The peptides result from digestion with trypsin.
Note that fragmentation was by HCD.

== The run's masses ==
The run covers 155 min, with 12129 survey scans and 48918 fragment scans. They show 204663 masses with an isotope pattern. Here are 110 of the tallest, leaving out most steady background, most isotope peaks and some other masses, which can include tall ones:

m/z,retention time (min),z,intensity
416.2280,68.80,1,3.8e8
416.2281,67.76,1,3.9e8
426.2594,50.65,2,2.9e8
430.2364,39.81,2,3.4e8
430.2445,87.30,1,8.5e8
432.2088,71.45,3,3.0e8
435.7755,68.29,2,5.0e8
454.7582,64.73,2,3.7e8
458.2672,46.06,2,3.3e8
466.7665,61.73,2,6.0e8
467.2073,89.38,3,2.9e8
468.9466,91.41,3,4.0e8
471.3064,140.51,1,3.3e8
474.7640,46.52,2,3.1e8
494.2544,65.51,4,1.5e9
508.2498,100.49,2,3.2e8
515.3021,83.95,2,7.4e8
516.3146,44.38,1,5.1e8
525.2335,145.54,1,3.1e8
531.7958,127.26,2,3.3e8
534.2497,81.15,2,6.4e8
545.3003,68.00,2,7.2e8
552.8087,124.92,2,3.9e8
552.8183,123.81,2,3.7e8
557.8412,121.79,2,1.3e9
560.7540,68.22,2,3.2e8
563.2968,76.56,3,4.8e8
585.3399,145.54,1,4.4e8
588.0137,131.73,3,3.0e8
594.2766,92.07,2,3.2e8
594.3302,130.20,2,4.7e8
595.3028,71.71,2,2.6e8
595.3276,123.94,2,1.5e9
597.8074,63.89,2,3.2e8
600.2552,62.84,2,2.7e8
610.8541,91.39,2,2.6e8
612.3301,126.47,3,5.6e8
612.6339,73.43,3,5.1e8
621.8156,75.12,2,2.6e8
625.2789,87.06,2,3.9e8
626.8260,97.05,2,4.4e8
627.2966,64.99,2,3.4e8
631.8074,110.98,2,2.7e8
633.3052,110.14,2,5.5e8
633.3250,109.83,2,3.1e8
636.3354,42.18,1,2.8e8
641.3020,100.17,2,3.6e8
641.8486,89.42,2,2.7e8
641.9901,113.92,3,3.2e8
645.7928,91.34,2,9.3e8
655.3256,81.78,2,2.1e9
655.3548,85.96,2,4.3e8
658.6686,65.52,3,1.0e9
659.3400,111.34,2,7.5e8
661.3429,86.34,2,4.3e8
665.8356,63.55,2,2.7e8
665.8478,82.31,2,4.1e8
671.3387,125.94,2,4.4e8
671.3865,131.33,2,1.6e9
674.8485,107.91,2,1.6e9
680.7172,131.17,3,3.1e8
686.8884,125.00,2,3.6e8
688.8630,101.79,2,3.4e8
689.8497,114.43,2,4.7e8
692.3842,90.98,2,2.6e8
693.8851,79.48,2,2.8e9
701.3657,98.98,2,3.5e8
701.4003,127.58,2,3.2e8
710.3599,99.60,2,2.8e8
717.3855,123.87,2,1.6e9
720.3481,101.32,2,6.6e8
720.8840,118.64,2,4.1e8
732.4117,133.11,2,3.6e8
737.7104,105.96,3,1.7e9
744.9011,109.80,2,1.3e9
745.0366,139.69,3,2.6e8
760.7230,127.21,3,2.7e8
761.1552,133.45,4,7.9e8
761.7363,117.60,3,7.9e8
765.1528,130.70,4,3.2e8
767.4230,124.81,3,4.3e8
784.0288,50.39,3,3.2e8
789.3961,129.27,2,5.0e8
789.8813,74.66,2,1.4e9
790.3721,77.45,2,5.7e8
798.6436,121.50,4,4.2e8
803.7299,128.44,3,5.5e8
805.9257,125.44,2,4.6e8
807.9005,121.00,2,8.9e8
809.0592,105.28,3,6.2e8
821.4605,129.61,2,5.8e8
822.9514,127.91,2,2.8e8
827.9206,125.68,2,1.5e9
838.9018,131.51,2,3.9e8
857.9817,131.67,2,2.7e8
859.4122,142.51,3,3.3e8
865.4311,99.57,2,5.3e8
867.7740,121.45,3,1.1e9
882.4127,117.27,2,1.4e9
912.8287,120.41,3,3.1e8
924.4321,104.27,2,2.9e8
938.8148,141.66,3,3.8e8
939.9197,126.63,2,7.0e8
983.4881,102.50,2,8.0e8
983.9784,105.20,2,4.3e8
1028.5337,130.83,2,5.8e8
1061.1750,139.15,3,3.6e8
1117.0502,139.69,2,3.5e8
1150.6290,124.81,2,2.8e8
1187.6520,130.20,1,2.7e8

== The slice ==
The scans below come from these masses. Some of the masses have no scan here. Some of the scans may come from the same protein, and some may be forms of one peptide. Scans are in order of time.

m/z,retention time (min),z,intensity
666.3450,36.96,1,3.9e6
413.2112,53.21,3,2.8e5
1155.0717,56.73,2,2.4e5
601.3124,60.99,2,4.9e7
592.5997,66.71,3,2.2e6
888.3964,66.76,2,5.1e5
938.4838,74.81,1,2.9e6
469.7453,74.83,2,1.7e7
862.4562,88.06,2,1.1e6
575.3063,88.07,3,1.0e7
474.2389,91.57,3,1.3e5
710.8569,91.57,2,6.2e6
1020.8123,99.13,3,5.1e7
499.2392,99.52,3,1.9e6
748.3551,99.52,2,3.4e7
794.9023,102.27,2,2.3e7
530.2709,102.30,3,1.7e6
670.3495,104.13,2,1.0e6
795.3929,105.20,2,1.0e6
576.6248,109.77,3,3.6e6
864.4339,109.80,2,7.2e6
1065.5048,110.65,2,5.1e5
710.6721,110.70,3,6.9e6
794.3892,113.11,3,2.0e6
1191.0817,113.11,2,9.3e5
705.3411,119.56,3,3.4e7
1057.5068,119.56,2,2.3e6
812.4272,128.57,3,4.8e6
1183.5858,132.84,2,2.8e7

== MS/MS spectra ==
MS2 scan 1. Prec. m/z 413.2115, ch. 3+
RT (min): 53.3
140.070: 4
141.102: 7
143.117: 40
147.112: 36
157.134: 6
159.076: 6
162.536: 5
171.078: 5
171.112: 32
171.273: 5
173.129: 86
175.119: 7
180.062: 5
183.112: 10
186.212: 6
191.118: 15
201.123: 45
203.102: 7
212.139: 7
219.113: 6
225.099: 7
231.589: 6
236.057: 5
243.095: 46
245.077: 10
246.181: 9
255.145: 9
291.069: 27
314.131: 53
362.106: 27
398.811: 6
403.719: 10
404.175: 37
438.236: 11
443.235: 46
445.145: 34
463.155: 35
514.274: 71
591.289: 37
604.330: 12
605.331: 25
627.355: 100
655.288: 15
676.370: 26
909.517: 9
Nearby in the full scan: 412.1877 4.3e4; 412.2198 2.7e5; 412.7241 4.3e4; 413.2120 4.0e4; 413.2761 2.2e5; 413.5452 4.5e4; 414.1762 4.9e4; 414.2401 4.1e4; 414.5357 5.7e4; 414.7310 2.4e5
Putative IDs: none found

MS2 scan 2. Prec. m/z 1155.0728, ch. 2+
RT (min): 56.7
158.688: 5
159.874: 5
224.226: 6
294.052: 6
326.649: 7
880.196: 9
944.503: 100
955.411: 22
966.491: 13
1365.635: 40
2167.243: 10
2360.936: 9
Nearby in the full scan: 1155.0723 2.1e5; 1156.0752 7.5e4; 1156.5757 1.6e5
Putative IDs: no peptide assigned

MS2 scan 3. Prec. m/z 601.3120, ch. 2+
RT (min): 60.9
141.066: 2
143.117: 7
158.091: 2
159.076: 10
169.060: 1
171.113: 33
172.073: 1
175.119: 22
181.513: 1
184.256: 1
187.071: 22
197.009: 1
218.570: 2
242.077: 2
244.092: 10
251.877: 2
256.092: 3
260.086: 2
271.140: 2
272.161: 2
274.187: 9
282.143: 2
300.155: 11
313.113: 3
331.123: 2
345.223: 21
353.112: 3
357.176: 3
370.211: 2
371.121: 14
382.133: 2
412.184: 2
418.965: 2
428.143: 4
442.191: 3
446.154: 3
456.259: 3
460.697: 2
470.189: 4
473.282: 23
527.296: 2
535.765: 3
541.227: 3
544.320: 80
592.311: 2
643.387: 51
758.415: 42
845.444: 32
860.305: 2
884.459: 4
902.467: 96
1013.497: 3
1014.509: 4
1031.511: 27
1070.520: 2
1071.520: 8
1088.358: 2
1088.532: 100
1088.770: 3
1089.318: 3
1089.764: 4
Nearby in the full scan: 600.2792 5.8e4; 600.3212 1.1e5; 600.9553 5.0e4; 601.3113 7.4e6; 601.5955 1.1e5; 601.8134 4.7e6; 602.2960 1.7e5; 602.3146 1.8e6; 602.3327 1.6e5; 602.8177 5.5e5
Putative IDs:
  IGEGSDVAQAVR: confident
Peak annotations: y(1) (175.12), y(2) (274.19), y(3) (345.22), y(4) (473.28), y(5) (544.32), y(6) (643.39), y(7) (758.42), y(8) (845.44), y(9) (902.47), y(10) (1031.51), y(11) (1088.53), b(2) (171.11), b(3) (300.16), b(4) (357.18), y(1)-17 (158.09), y(4)-17 (456.26), y(5)-17 (527.30), y(9)-18 (884.46), y(10)-18 (1013.50), y(11)-18 (1070.52), y(11)-18^2 (535.77), b(3)-18 (282.14), b(6)-18 (541.23), a(2) (143.12), a(3) (272.16), precursor-18^2 (592.31), GE-28 internal (159.08), GE-18 internal (169.06), GE internal (187.07), GSD-18 internal (242.08), GEG internal (244.09), GSD internal (260.09), AQA internal (271.14), GEGS internal (331.12), VAQA internal (370.21), y(10)-18 isotope (1014.51)

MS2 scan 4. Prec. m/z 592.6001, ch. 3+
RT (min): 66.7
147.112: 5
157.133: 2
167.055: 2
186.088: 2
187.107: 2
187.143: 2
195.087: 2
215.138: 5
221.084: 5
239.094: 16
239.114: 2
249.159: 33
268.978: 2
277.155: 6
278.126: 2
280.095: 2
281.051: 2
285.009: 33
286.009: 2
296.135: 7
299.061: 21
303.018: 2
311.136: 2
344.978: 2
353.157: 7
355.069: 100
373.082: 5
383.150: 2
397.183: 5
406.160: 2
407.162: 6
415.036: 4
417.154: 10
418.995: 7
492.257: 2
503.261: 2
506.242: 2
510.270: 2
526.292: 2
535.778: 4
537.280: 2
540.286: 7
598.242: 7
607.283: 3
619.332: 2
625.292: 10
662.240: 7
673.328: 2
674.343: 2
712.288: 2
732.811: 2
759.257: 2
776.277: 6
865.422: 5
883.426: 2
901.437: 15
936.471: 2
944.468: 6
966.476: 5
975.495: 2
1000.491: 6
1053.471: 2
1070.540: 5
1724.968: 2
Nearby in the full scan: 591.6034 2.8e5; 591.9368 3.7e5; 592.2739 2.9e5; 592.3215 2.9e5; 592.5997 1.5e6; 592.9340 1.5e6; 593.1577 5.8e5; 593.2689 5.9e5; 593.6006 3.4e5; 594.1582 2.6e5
Putative IDs:
  YITGHTLDVNGGMHM(+15.99)N: fairly confident
Peak annotations: y(2) (280.10), y(3) (417.15), y(6) (662.24), y(7) (776.28), b(2) (277.16), b(6) (673.33), b(8) (901.44), y(3)-64 (353.16), y(6)-64 (598.24), y(7)-17 (759.26), b(8)-18 (883.43), a(2) (249.16), TGH-18 internal (278.13), TGH internal (296.14), GGMH internal (383.15), TGHT internal (397.18)

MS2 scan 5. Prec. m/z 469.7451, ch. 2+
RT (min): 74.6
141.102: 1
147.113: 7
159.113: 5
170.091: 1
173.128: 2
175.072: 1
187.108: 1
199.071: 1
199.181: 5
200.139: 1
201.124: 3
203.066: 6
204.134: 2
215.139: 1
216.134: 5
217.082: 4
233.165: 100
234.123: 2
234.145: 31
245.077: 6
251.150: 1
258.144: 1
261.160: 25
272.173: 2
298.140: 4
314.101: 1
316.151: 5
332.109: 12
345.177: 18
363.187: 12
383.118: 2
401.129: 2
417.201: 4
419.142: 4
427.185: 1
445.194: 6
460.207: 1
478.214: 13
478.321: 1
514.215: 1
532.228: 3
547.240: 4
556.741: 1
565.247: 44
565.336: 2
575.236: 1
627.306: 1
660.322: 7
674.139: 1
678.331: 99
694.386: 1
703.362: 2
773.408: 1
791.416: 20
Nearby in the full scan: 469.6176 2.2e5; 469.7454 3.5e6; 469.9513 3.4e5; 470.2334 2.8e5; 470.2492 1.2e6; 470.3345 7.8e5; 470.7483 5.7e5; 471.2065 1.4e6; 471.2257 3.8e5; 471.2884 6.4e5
Putative IDs:
  FLLSDESK: confident
Peak annotations: y(1) (147.11), y(2) (234.15), y(3) (363.19), y(4) (478.21), y(5) (565.25), y(6) (678.33), y(7) (791.42), b(2) (261.16), y(2)-18 (216.13), y(3)-18 (345.18), y(4)-18 (460.21), y(5)-18 (547.24), y(6)-18 (660.32), y(7)-18 (773.41), a(2) (233.17), LS-28 internal (173.13), SD-28 internal (175.07), ES-18 internal (199.07), LS internal (201.12), SD internal (203.07), ES internal (217.08), DE internal (245.08), LSD-18 internal (298.14), SDE-18 internal (314.10), LSD internal (316.15), SDE internal (332.11), SDES internal (419.14), LSDE internal (445.19)

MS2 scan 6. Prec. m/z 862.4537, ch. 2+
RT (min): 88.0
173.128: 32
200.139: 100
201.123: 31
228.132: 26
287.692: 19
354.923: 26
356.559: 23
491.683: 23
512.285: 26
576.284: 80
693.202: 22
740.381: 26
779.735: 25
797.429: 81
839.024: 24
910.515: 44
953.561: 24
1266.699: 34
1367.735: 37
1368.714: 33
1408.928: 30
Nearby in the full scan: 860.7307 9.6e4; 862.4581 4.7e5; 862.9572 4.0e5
Putative IDs:
  NIETDQILSQAHNLK: fairly confident
Peak annotations: y(7) (797.43), y(8) (910.52), y(12) (1367.74), b(2) (228.13), y(13)-17^2 (740.38), a(2) (200.14), LS-28 internal (173.13), LS internal (201.12)

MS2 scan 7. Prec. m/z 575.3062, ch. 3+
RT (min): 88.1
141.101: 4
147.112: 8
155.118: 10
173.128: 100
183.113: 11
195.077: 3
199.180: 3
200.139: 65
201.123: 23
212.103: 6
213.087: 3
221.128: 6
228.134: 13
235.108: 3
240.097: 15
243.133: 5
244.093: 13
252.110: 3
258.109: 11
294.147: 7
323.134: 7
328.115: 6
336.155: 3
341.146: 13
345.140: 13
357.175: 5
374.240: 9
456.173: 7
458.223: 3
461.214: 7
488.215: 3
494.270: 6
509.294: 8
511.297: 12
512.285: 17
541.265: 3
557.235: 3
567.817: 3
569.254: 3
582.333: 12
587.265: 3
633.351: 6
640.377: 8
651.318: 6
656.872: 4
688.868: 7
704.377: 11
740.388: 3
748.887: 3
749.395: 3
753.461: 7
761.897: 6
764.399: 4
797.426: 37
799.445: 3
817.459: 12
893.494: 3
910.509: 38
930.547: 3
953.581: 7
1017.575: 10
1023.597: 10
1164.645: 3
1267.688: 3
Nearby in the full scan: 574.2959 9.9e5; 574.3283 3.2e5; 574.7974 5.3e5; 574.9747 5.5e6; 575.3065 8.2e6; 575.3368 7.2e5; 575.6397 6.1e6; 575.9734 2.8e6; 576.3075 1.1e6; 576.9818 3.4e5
The same neutral mass as scan 6, at another charge and at about the same time. Shared peaks include scan 6's b(2), y(7) and y(8).
Putative IDs:
  NIETDQILSQAHNLK: confident
Peak annotations: y(1) (147.11), y(3) (374.24), y(4) (511.30), y(5) (582.33), y(7) (797.43), y(8) (910.51), y(9) (1023.60), y(13)^2 (748.89), b(2) (228.13), b(3) (357.18), b(4) (458.22), y(4)-17 (494.27), y(10)-17^2 (567.82), a(2) (200.14), TDQ internal (345.14), y(13)^2 isotope (749.40)

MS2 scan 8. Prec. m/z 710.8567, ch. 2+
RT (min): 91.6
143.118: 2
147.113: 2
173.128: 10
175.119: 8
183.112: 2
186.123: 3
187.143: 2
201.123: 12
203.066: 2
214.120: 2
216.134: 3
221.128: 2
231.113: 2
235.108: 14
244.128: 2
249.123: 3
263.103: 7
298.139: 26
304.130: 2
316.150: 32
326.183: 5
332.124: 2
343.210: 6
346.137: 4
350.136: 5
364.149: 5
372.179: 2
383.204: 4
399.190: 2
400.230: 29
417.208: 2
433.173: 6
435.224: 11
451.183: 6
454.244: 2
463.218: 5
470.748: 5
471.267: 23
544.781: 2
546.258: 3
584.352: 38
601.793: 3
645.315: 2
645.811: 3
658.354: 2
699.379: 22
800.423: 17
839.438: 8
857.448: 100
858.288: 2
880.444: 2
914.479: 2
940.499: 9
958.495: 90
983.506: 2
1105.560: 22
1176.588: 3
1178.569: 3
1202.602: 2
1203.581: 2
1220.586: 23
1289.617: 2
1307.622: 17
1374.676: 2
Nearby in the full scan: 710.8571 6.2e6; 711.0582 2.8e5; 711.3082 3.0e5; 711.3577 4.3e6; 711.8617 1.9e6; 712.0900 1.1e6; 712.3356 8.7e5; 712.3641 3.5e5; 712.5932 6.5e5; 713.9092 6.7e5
Putative IDs:
  LSDFTGTDLAGPAR: confident
Peak annotations: y(1) (175.12), y(3) (343.21), y(4) (400.23), y(5) (471.27), y(6) (584.35), y(7) (699.38), y(8) (800.42), y(9) (857.45), y(10) (958.50), y(11) (1105.56), y(12) (1220.59), y(13) (1307.62), b(2) (201.12), b(3) (316.15), b(4) (463.22), y(3)-17 (326.18), y(4)-17 (383.20), y(5)-17 (454.24), y(9)-18 (839.44), y(10)-18^2 (470.75), y(12)-18^2 (601.79), y(13)-18 (1289.62), y(13)-18^2 (645.32), b(2)-18 (183.11), b(3)-18 (298.14), b(5)-18 (546.26), a(2) (173.13), a(4) (435.22), SD internal (203.07), FT-28 internal (221.13), FT-18 internal (231.11), DF-28 internal (235.11), FT internal (249.12), DF internal (263.10), SDF-18 internal (332.12), DFT-18 internal (346.14), SDF internal (350.14), DFT internal (364.15), SDFT internal (451.18), y(13)-18^2 isotope (645.81)

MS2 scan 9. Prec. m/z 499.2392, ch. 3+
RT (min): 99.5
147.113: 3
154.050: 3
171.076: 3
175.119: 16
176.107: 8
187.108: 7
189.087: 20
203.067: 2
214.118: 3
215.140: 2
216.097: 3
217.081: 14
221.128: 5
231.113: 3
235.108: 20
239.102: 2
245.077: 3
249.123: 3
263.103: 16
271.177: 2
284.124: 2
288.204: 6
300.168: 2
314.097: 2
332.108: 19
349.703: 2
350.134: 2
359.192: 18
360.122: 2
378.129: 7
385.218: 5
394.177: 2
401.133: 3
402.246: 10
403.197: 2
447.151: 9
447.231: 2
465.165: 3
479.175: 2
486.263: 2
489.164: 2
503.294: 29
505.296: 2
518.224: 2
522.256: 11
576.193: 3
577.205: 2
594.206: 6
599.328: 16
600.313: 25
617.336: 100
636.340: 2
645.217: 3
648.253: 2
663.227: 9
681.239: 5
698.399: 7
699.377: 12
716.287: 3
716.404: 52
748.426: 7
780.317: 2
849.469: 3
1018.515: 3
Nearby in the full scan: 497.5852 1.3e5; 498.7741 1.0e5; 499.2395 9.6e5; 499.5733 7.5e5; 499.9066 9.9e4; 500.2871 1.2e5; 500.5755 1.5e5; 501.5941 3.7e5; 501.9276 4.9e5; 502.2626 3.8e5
Putative IDs:
  SEDFDSVVNTNLR: confident
Peak annotations: y(1) (175.12), y(2) (288.20), y(3) (402.25), y(4) (503.29), y(5) (617.34), y(6) (716.40), b(2) (217.08), b(3) (332.11), b(4) (479.18), b(5) (594.21), b(6) (681.24), b(7) (780.32), y(2)-17 (271.18), y(3)-17 (385.22), y(4)-17 (486.26), y(5)-18 (599.33), y(5)-17 (600.31), y(5)-18^2 (300.17), y(6)-18 (698.40), y(6)-17 (699.38), y(6)-18^2 (349.70), b(3)-18 (314.10), b(5)-18 (576.19), b(6)-18 (663.23), a(2) (189.09), SV internal (187.11), DS internal (203.07), VN internal (214.12), NT internal (216.10), DF-28 internal (235.11), ED internal (245.08), DF internal (263.10), FDS internal (350.13), DFD internal (378.13), DFDS internal (465.17)

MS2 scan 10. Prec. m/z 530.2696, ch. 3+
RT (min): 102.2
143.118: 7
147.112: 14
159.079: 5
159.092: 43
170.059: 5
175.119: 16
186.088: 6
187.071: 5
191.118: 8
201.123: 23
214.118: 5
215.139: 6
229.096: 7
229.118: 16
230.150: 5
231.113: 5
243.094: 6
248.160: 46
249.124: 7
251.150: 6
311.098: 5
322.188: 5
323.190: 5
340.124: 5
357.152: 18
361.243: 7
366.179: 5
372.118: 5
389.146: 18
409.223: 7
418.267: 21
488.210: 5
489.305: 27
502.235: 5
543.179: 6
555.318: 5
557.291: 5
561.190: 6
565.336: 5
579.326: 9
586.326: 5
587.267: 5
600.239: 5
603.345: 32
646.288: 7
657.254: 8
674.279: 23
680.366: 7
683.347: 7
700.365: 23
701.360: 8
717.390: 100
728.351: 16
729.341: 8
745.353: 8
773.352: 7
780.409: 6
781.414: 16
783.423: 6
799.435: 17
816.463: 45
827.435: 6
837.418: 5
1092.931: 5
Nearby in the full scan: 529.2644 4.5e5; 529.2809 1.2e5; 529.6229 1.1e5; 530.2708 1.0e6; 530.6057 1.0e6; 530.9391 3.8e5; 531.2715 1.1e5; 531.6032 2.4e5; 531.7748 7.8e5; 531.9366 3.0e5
Putative IDs:
  WSDIDGVVNNAGITK: confident
Peak annotations: y(1) (147.11), y(2) (248.16), y(3) (361.24), y(4) (418.27), y(5) (489.31), y(6) (603.35), y(7) (717.39), y(8) (816.46), b(3) (389.15), b(4) (502.24), b(6) (674.28), b(7) (773.35), y(2)-18 (230.15), y(4)-17^2 (201.12), y(6)-17 (586.33), y(7)-17 (700.37), y(8)-17 (799.44), a(6) (646.29), a(7) (745.35), NA internal (186.09), VN internal (214.12), IT internal (215.14), NN internal (229.10), DI internal (229.12), NNAG internal (357.15), immonium W (159.09)

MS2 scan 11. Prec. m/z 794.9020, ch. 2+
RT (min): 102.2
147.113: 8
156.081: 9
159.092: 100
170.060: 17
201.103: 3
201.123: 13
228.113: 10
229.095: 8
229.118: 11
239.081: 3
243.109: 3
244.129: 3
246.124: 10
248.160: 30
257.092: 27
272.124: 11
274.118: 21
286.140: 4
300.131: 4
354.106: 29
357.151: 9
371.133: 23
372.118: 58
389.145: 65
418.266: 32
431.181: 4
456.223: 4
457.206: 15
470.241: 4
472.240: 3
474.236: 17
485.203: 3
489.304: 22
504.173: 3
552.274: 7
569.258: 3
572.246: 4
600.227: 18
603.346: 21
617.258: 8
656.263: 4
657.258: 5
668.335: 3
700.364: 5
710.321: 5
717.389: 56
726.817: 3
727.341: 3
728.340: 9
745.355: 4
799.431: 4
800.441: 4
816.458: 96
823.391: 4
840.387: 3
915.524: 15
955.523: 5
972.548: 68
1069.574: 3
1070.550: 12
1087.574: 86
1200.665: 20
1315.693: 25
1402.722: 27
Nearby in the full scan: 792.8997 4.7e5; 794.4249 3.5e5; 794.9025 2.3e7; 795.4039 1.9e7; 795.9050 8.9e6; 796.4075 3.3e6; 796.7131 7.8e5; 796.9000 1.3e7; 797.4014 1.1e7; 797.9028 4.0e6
The same neutral mass as scan 10, at another charge and at about the same time. Shared peaks include that scan's b(3), y(1), y(2), y(4), y(5), y(6), y(7) and y(8).
Putative IDs:
  WSDIDGVVNNAGITK: confident
Peak annotations: y(1) (147.11), y(2) (248.16), y(4) (418.27), y(5) (489.30), y(6) (603.35), y(7) (717.39), y(8) (816.46), y(9) (915.52), y(10) (972.55), y(11) (1087.57), y(12) (1200.67), y(13) (1315.69), y(14) (1402.72), b(2) (274.12), b(3) (389.15), b(5) (617.26), y(7)-17 (700.36), y(8)-17 (799.43), y(10)-17 (955.52), y(11)-17 (1070.55), b(3)-18 (371.13), b(6)-18 (656.26), a(2) (246.12), DI-28 internal (201.12), NN internal (229.10), DI internal (229.12), NAG internal (243.11), DGV internal (272.12), IDG internal (286.14), NNA internal (300.13), NNAG internal (357.15), immonium W (159.09)

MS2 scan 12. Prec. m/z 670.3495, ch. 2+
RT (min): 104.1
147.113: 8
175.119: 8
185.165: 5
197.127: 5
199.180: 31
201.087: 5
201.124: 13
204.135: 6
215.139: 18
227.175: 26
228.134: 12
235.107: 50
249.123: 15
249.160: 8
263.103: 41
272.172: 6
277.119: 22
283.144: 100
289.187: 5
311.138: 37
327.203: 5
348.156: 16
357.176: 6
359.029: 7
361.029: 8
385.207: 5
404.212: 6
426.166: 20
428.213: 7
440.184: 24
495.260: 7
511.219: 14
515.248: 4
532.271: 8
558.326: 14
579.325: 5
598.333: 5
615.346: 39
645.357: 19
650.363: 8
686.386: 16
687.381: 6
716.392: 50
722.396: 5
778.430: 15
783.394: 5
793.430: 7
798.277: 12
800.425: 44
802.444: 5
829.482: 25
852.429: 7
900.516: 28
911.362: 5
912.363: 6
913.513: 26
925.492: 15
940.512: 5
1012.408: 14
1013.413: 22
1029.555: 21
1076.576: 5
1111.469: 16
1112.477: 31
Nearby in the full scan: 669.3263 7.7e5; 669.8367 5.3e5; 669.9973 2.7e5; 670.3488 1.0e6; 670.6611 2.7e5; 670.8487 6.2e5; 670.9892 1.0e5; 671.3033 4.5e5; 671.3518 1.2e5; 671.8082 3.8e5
Putative IDs: unidentified

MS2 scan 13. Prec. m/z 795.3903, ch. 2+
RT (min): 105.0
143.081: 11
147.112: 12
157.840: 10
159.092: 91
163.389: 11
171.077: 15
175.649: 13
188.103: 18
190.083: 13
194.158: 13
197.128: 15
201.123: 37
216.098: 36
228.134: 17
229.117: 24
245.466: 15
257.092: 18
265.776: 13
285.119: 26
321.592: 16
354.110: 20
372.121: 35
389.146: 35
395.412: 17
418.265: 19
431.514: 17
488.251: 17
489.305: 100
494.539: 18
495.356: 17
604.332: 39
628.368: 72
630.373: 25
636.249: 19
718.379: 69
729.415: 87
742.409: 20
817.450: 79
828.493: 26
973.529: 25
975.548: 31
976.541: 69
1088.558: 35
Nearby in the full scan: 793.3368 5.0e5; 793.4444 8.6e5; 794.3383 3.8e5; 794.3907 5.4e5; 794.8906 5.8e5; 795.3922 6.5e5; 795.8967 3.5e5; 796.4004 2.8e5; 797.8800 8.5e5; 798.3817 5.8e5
Compared with scan 11, the neutral mass is about 0.98 Da heavier. Shared peaks include scan 11's b(3), y(1), y(4) and y(5). Moved by the same mass: scan 11's y(6) to 604.33, y(7) to 718.38, y(8) to 817.45, y(10) to 973.53, y(11) to 1088.56.
Putative IDs:
  WSDIDGVVNN(+0.98)AGITK: fairly confident
Peak annotations: y(1) (147.11), y(4) (418.27), y(5) (489.31), y(6) (604.33), y(7) (718.38), y(8) (817.45), y(10) (973.53), y(11) (1088.56), b(3) (389.15), immonium W (159.09)

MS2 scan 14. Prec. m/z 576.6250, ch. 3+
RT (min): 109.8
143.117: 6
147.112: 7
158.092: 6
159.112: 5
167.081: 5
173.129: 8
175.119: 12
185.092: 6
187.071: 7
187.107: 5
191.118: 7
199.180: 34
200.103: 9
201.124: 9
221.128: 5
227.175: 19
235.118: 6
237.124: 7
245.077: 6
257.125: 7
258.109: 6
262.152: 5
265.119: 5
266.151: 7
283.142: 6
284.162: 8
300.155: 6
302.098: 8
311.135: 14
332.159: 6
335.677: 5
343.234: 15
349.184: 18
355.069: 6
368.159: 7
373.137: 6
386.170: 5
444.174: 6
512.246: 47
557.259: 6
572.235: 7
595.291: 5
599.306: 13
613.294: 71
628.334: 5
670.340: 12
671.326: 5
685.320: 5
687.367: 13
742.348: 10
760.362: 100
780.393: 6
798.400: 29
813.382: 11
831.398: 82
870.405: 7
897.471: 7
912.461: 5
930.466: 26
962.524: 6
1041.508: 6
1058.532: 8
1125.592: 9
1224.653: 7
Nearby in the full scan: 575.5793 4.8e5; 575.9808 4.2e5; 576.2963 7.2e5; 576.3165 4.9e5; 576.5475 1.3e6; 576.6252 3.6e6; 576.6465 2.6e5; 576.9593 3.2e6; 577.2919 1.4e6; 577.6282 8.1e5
Putative IDs:
  LLADEGAQVAFTYSSR: confident
Peak annotations: y(1) (175.12), y(2) (262.15), y(3) (349.18), y(4) (512.25), y(5) (613.29), y(6) (760.36), y(7) (831.40), y(8) (930.47), y(9) (1058.53), b(2) (227.18), b(6) (599.31), b(7) (670.34), b(8) (798.40), b(9) (897.47), y(1)-17 (158.09), y(3)-17 (332.16), y(5)-18 (595.29), y(6)-18 (742.35), y(7)-18 (813.38), y(8)-18 (912.46), y(9)-17 (1041.51), b(8)-18 (780.39), a(2) (199.18), AD internal (187.07), AQ internal (200.10), TY-28 internal (237.12), DE internal (245.08), GAQ internal (257.13), EGA internal (258.11), TY internal (265.12), LAD internal (300.16), DEG internal (302.10), ADEG internal (373.14), EGAQ internal (386.17)

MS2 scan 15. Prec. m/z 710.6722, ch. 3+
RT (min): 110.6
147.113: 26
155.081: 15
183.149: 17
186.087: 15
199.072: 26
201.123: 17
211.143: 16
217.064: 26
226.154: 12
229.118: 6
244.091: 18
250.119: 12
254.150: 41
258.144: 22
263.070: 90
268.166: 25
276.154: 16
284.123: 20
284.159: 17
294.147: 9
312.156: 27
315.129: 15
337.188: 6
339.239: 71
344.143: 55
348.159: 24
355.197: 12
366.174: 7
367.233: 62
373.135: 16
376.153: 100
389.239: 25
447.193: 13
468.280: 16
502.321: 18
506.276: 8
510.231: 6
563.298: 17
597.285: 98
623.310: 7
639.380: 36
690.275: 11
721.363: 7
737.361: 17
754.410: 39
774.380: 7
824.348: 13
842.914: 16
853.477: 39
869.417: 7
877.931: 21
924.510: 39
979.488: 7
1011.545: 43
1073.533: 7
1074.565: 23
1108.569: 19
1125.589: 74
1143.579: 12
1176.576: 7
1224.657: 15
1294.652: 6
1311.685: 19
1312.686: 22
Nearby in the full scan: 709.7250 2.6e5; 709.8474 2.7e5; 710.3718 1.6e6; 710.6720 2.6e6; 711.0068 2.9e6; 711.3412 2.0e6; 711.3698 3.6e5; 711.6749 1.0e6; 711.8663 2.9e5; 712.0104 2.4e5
Putative IDs:
  M(+15.99)DIANEESVNSAVDHILEK: confident
Peak annotations: y(1) (147.11), y(2) (276.15), y(3) (389.24), y(4) (502.32), y(5) (639.38), y(6) (754.41), y(7) (853.48), y(8) (924.51), y(9) (1011.55), y(9)^2 (506.28), y(10) (1125.59), y(10)^2 (563.30), y(11) (1224.66), y(12) (1311.69), y(16)^2 (877.93), b(2) (263.07), b(3) (376.15), b(4) (447.19), b(6) (690.28), y(2)-18 (258.14), y(10)-17 (1108.57), y(12)-17 (1294.65), y(16)-17^2 (869.42), b(2)-64 (199.07), b(3)-64 (312.16), a(3) (348.16), AN internal (186.09), DI-28 internal (201.12), DI internal (229.12), NE internal (244.09), ANE internal (315.13), DHI internal (366.17), NEE internal (373.14), y(12) isotope (1312.69)

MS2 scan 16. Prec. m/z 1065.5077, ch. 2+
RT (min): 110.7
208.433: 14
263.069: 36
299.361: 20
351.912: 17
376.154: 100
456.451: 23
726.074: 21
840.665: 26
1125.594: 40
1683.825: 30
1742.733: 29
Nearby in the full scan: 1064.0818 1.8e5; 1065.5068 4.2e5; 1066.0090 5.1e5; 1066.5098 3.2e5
The same neutral mass as scan 15, at another charge and at about the same time. Recurring here: that scan's b(2), b(3) and y(10).
Putative IDs:
  M(+15.99)DIANEESVNSAVDHILEK: tentative
Peak annotations: y(10) (1125.59), y(15) (1683.83), b(2) (263.07), b(3) (376.15)

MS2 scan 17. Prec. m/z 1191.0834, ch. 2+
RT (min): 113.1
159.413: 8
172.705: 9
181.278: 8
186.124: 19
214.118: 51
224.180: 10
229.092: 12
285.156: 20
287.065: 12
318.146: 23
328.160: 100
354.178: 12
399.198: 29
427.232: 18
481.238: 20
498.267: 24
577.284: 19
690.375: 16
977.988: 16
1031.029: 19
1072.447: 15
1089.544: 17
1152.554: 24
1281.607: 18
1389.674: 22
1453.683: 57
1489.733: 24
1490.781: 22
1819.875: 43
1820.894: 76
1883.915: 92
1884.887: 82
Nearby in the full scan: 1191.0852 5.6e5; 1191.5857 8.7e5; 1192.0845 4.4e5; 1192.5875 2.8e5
Putative IDs:
  VNNVAPGYIATEM(+15.99)TDVLSEDVK: fairly confident
Peak annotations: y(5) (577.28), y(6) (690.38), y(10) (1152.55), y(11) (1281.61), y(13) (1453.68), y(17) (1883.92), y(18)^2 (977.99), b(2) (214.12), b(3) (328.16), b(4) (427.23), b(5) (498.27), b(5)-17 (481.24), a(2) (186.12), NVA internal (285.16), PGY internal (318.15)

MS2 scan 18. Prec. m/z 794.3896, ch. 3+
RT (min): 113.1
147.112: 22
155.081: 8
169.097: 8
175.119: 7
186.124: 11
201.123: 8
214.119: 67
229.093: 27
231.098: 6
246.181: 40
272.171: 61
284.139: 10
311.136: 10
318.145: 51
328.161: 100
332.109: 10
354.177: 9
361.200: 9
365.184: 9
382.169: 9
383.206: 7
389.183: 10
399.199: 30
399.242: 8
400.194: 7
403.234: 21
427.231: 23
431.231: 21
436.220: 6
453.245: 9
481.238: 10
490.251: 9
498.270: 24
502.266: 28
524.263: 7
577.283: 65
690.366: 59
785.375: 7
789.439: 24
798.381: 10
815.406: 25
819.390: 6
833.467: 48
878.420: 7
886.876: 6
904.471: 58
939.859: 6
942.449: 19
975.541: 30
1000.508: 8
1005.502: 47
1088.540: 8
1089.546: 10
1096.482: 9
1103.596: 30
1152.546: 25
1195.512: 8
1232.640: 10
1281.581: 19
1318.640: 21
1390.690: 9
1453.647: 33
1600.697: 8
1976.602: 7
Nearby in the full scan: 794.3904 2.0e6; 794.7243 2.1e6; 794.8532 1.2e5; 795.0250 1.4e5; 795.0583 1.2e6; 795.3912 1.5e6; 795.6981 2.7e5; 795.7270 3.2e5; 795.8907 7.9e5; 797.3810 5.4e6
The same neutral mass as scan 17, at another charge and at about the same time. Recurring here: that scan's b(2), b(3), b(4), b(5), y(5), y(6), y(10) and y(11).
Putative IDs:
  VNNVAPGYIATEM(+15.99)TDVLSEDVK: confident
Peak annotations: y(1) (147.11), y(2) (246.18), y(4) (490.25), y(5) (577.28), y(6) (690.37), y(7) (789.44), y(8) (904.47), y(9) (1005.50), y(10) (1152.55), y(11) (1281.58), y(17)^2 (942.45), b(2) (214.12), b(3) (328.16), b(4) (427.23), b(5) (498.27), b(8) (815.41), y(10)-64 (1088.54), y(12)-64 (1318.64), b(3)-17 (311.14), b(5)-17 (481.24), b(8)-17 (798.38), a(2) (186.12), PG internal (155.08), AP internal (169.10), LS internal (201.12), NN internal (229.09), TE internal (231.10), PGY internal (318.15), SED internal (332.11), APGY internal (389.18), NNVA internal (399.20), PGYI internal (431.23), PGYIA internal (502.27), y(10)-64 isotope (1089.55)

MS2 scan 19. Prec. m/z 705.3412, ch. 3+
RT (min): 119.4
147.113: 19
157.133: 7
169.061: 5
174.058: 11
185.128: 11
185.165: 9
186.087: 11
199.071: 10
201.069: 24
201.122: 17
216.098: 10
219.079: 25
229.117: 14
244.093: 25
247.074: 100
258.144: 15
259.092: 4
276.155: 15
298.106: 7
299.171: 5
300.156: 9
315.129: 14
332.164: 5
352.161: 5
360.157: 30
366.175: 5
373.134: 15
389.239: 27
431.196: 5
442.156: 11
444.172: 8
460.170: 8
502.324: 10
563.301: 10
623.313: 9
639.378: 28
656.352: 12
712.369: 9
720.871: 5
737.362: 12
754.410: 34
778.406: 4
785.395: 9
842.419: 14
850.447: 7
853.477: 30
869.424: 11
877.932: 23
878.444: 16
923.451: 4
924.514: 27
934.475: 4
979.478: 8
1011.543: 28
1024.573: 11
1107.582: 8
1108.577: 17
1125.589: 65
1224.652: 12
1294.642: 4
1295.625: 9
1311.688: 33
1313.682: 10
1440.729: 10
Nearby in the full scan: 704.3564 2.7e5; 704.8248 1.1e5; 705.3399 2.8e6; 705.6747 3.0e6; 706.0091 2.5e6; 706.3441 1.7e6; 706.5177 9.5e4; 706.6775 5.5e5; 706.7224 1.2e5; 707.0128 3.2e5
Relative to scan 15, this peptide measures about 15.99 Da lighter. Shared peaks include scan 15's y(7), y(8), y(9), y(10), y(10)^2, y(11), y(12) and y(16)^2. Moved by the same mass: scan 15's b(2) to 247.07, b(3) to 360.16, b(4) to 431.20.
Putative IDs:
  MDIANEESVNSAVDHILEK: confident
Peak annotations: y(1) (147.11), y(2) (276.16), y(3) (389.24), y(4) (502.32), y(5) (639.38), y(6) (754.41), y(7) (853.48), y(8) (924.51), y(9) (1011.54), y(10) (1125.59), y(10)^2 (563.30), y(11) (1224.65), y(12) (1311.69), y(12)^2 (656.35), y(13) (1440.73), y(13)^2 (720.87), y(14)^2 (785.40), y(15)^2 (842.42), y(16)^2 (877.93), y(17)^2 (934.48), b(2) (247.07), b(3) (360.16), b(4) (431.20), y(2)-18 (258.14), y(10)-18 (1107.58), y(16)-17^2 (869.42), a(2) (219.08), a(3) (332.16), IA-28 internal (157.13), IA internal (185.13), AN internal (186.09), DI-28 internal (201.12), NE-28 internal (216.10), DI internal (229.12), NE internal (244.09), EE internal (259.09), IAN internal (299.17), DIA internal (300.16), ANE internal (315.13), VDH internal (352.16), DHI internal (366.18), NEE internal (373.13), ANEE internal (444.17), NEES internal (460.17)

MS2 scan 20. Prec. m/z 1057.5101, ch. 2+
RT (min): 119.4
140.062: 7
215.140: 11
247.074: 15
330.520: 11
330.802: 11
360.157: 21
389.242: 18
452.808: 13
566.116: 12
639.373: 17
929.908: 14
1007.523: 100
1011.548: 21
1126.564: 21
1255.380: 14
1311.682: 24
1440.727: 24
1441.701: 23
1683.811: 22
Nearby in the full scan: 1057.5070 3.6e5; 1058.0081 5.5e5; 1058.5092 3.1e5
Same neutral mass as scan 19, in a different charge state and at about the same time. Recurring here: that scan's b(2), b(3), y(3), y(5), y(9), y(12) and y(13).
Putative IDs:
  MDIANEESVNSAVDHILEK: fairly confident
Peak annotations: y(3) (389.24), y(5) (639.37), y(9) (1011.55), y(12) (1311.68), y(13) (1440.73), y(15) (1683.81), b(2) (247.07), b(3) (360.16)

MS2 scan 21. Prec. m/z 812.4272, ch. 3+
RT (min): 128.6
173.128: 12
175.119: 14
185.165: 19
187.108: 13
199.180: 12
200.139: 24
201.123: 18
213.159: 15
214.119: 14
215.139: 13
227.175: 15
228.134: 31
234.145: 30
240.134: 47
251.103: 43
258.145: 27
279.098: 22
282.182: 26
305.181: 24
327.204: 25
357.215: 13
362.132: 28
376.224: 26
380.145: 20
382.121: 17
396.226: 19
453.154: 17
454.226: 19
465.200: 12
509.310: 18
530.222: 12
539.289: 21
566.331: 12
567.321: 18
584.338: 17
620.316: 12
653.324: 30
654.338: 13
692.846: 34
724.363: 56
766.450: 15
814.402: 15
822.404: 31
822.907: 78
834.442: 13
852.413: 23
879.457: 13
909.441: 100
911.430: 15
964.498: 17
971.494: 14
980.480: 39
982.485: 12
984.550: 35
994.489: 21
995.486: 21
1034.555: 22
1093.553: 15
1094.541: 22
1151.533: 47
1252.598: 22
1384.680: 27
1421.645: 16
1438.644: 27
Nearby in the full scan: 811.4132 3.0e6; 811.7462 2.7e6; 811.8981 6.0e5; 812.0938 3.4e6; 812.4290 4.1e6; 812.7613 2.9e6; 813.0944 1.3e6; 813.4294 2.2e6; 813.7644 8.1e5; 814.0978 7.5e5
Putative IDs:
  GSIVNIVSIIGETGNAGQANYAASK with an M+1 precursor: confident
Peak annotations: y(2) (234.15), y(3) (305.18), y(4) (376.22), y(5) (539.29), y(6) (653.32), y(7) (724.36), y(8) (852.41), y(9) (909.44), y(10) (980.48), y(11) (1094.54), y(12) (1151.53), y(13) (1252.60), y(15) (1438.64), b(3) (258.15), b(4) (357.22), b(6) (584.34), y(15)-17 (1421.65), b(3)-18 (240.13), b(5)-17 (454.23), b(6)-18 (566.33), b(6)-17 (567.32), SI-28 internal (173.13), IV-28 internal (185.17), VS internal (187.11), II-28 internal (199.18), NI-28 internal (200.14), SI internal (201.12), IV internal (213.16), VN internal (214.12), II internal (227.18), NI internal (228.13), IVN internal (327.20)

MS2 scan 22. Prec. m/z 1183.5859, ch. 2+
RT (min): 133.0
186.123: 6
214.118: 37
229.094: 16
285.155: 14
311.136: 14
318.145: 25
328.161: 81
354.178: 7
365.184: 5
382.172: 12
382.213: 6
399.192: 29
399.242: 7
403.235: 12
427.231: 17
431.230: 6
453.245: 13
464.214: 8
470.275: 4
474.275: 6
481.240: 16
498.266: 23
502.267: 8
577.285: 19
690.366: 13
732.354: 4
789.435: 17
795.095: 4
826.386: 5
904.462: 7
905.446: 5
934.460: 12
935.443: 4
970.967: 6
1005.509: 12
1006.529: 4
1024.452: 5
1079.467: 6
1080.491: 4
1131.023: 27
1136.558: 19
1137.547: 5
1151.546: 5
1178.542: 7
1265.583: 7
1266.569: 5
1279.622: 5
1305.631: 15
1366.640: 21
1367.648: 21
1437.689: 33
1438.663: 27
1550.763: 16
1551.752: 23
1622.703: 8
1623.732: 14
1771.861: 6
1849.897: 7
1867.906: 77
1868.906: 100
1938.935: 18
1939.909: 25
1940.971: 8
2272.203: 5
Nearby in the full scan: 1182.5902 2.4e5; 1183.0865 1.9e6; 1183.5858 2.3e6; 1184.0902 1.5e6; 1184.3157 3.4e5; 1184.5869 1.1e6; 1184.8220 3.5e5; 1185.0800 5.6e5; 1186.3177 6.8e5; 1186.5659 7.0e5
Putative IDs:
  VNNVAPGYIATEMTDVLSEDVK with an M+1 precursor: confident
Peak annotations: y(5) (577.29), y(6) (690.37), y(7) (789.44), y(8) (904.46), y(9) (1005.51), y(10) (1136.56), y(11) (1265.58), y(12) (1366.64), y(13) (1437.69), y(14) (1550.76), y(17) (1867.91), y(17)^2 (934.46), y(18) (1938.94), b(2) (214.12), b(3) (328.16), b(4) (427.23), b(5) (498.27), y(17)-18 (1849.90), b(3)-17 (311.14), b(5)-17 (481.24), b(17)-17 (1771.86), a(2) (186.12), a(5) (470.28), NN internal (229.09), NVA internal (285.16), PGY internal (318.15), PGYI internal (431.23), PGYIA internal (502.27), y(12) isotope (1367.65), y(17) isotope (1868.91)

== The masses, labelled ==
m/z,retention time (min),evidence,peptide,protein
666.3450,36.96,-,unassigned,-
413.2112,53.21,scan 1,unassigned,-
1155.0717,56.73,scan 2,unassigned,-
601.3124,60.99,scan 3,IGEGSDVAQAVR,3-oxoacyl-[acyl-carrier-protein] reductase (A0A1Z3N8A1)
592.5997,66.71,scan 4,YITGHTLDVNGGMHM(+15.99)N,3-oxoacyl-[acyl-carrier-protein] reductase (A0A1Z3N8A1)
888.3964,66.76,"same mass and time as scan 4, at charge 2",YITGHTLDVNGGMHM(+15.99)N,3-oxoacyl-[acyl-carrier-protein] reductase (A0A1Z3N8A1)
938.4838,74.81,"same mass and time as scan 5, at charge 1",FLLSDESK,3-oxoacyl-[acyl-carrier-protein] reductase (A0A1Z3N8A1)
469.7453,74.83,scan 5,FLLSDESK,3-oxoacyl-[acyl-carrier-protein] reductase (A0A1Z3N8A1)
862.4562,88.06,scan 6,NIETDQILSQAHNLK,Putative membrane protein (Q6ML68)
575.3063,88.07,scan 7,NIETDQILSQAHNLK,Putative membrane protein (Q6ML68)
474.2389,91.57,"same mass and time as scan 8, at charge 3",LSDFTGTDLAGPAR,Putative membrane protein (Q6ML68)
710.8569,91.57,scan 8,LSDFTGTDLAGPAR,Putative membrane protein (Q6ML68)
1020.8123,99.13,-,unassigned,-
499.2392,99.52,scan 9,SEDFDSVVNTNLR,3-oxoacyl-[acyl-carrier-protein] reductase (A0A1Z3N8A1)
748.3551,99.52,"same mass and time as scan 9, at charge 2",SEDFDSVVNTNLR,3-oxoacyl-[acyl-carrier-protein] reductase (A0A1Z3N8A1)
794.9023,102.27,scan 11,WSDIDGVVNNAGITK,3-oxoacyl-[acyl-carrier-protein] reductase (A0A1Z3N8A1)
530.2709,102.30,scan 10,WSDIDGVVNNAGITK,3-oxoacyl-[acyl-carrier-protein] reductase (A0A1Z3N8A1)
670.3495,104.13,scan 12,unassigned,-
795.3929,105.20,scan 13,WSDIDGVVNN(+0.98)AGITK,3-oxoacyl-[acyl-carrier-protein] reductase (A0A1Z3N8A1)
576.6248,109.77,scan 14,LLADEGAQVAFTYSSR,3-oxoacyl-[acyl-carrier-protein] reductase (A0A1Z3N8A1)
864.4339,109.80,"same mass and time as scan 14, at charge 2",LLADEGAQVAFTYSSR,3-oxoacyl-[acyl-carrier-protein] reductase (A0A1Z3N8A1)
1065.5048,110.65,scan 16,M(+15.99)DIANEESVNSAVDHILEK (uncertain),"3-oxoacyl-[acyl-carrier-protein] reductase (A0A1Z3N8A1), if the peptide is right"
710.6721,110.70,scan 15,M(+15.99)DIANEESVNSAVDHILEK,3-oxoacyl-[acyl-carrier-protein] reductase (A0A1Z3N8A1)
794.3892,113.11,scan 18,VNNVAPGYIATEM(+15.99)TDVLSEDVK,3-oxoacyl-[acyl-carrier-protein] reductase (A0A1Z3N8A1)
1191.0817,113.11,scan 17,VNNVAPGYIATEM(+15.99)TDVLSEDVK,3-oxoacyl-[acyl-carrier-protein] reductase (A0A1Z3N8A1)
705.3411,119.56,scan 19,MDIANEESVNSAVDHILEK,3-oxoacyl-[acyl-carrier-protein] reductase (A0A1Z3N8A1)
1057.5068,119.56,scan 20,MDIANEESVNSAVDHILEK,3-oxoacyl-[acyl-carrier-protein] reductase (A0A1Z3N8A1)
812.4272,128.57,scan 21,GSIVNIVSIIGETGNAGQANYAASK with an M+1 precursor,3-oxoacyl-[acyl-carrier-protein] reductase (A0A1Z3N8A1)
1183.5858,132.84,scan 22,VNNVAPGYIATEMTDVLSEDVK with an M+1 precursor,3-oxoacyl-[acyl-carrier-protein] reductase (A0A1Z3N8A1)

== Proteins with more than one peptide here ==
- Scans 3, 4, 5, 9, 10, 11, 13, 14, 15, 17, 18, 19, 20, 21 and 22: 9 peptides of 3-oxoacyl-[acyl-carrier-protein] reductase (B9G79_09045, A0A1Z3N8A1). These scans cover residues 27-42, 63-96, 105-117, 136-160, 181-202 and 214-249 of its 249 residues. Scan 16 may belong here too.
- Scans 6, 7 and 8: 2 peptides of Putative membrane protein (Bd2150, Q6ML68). These scans cover residues 95-109 and 119-132 of its 345 residues.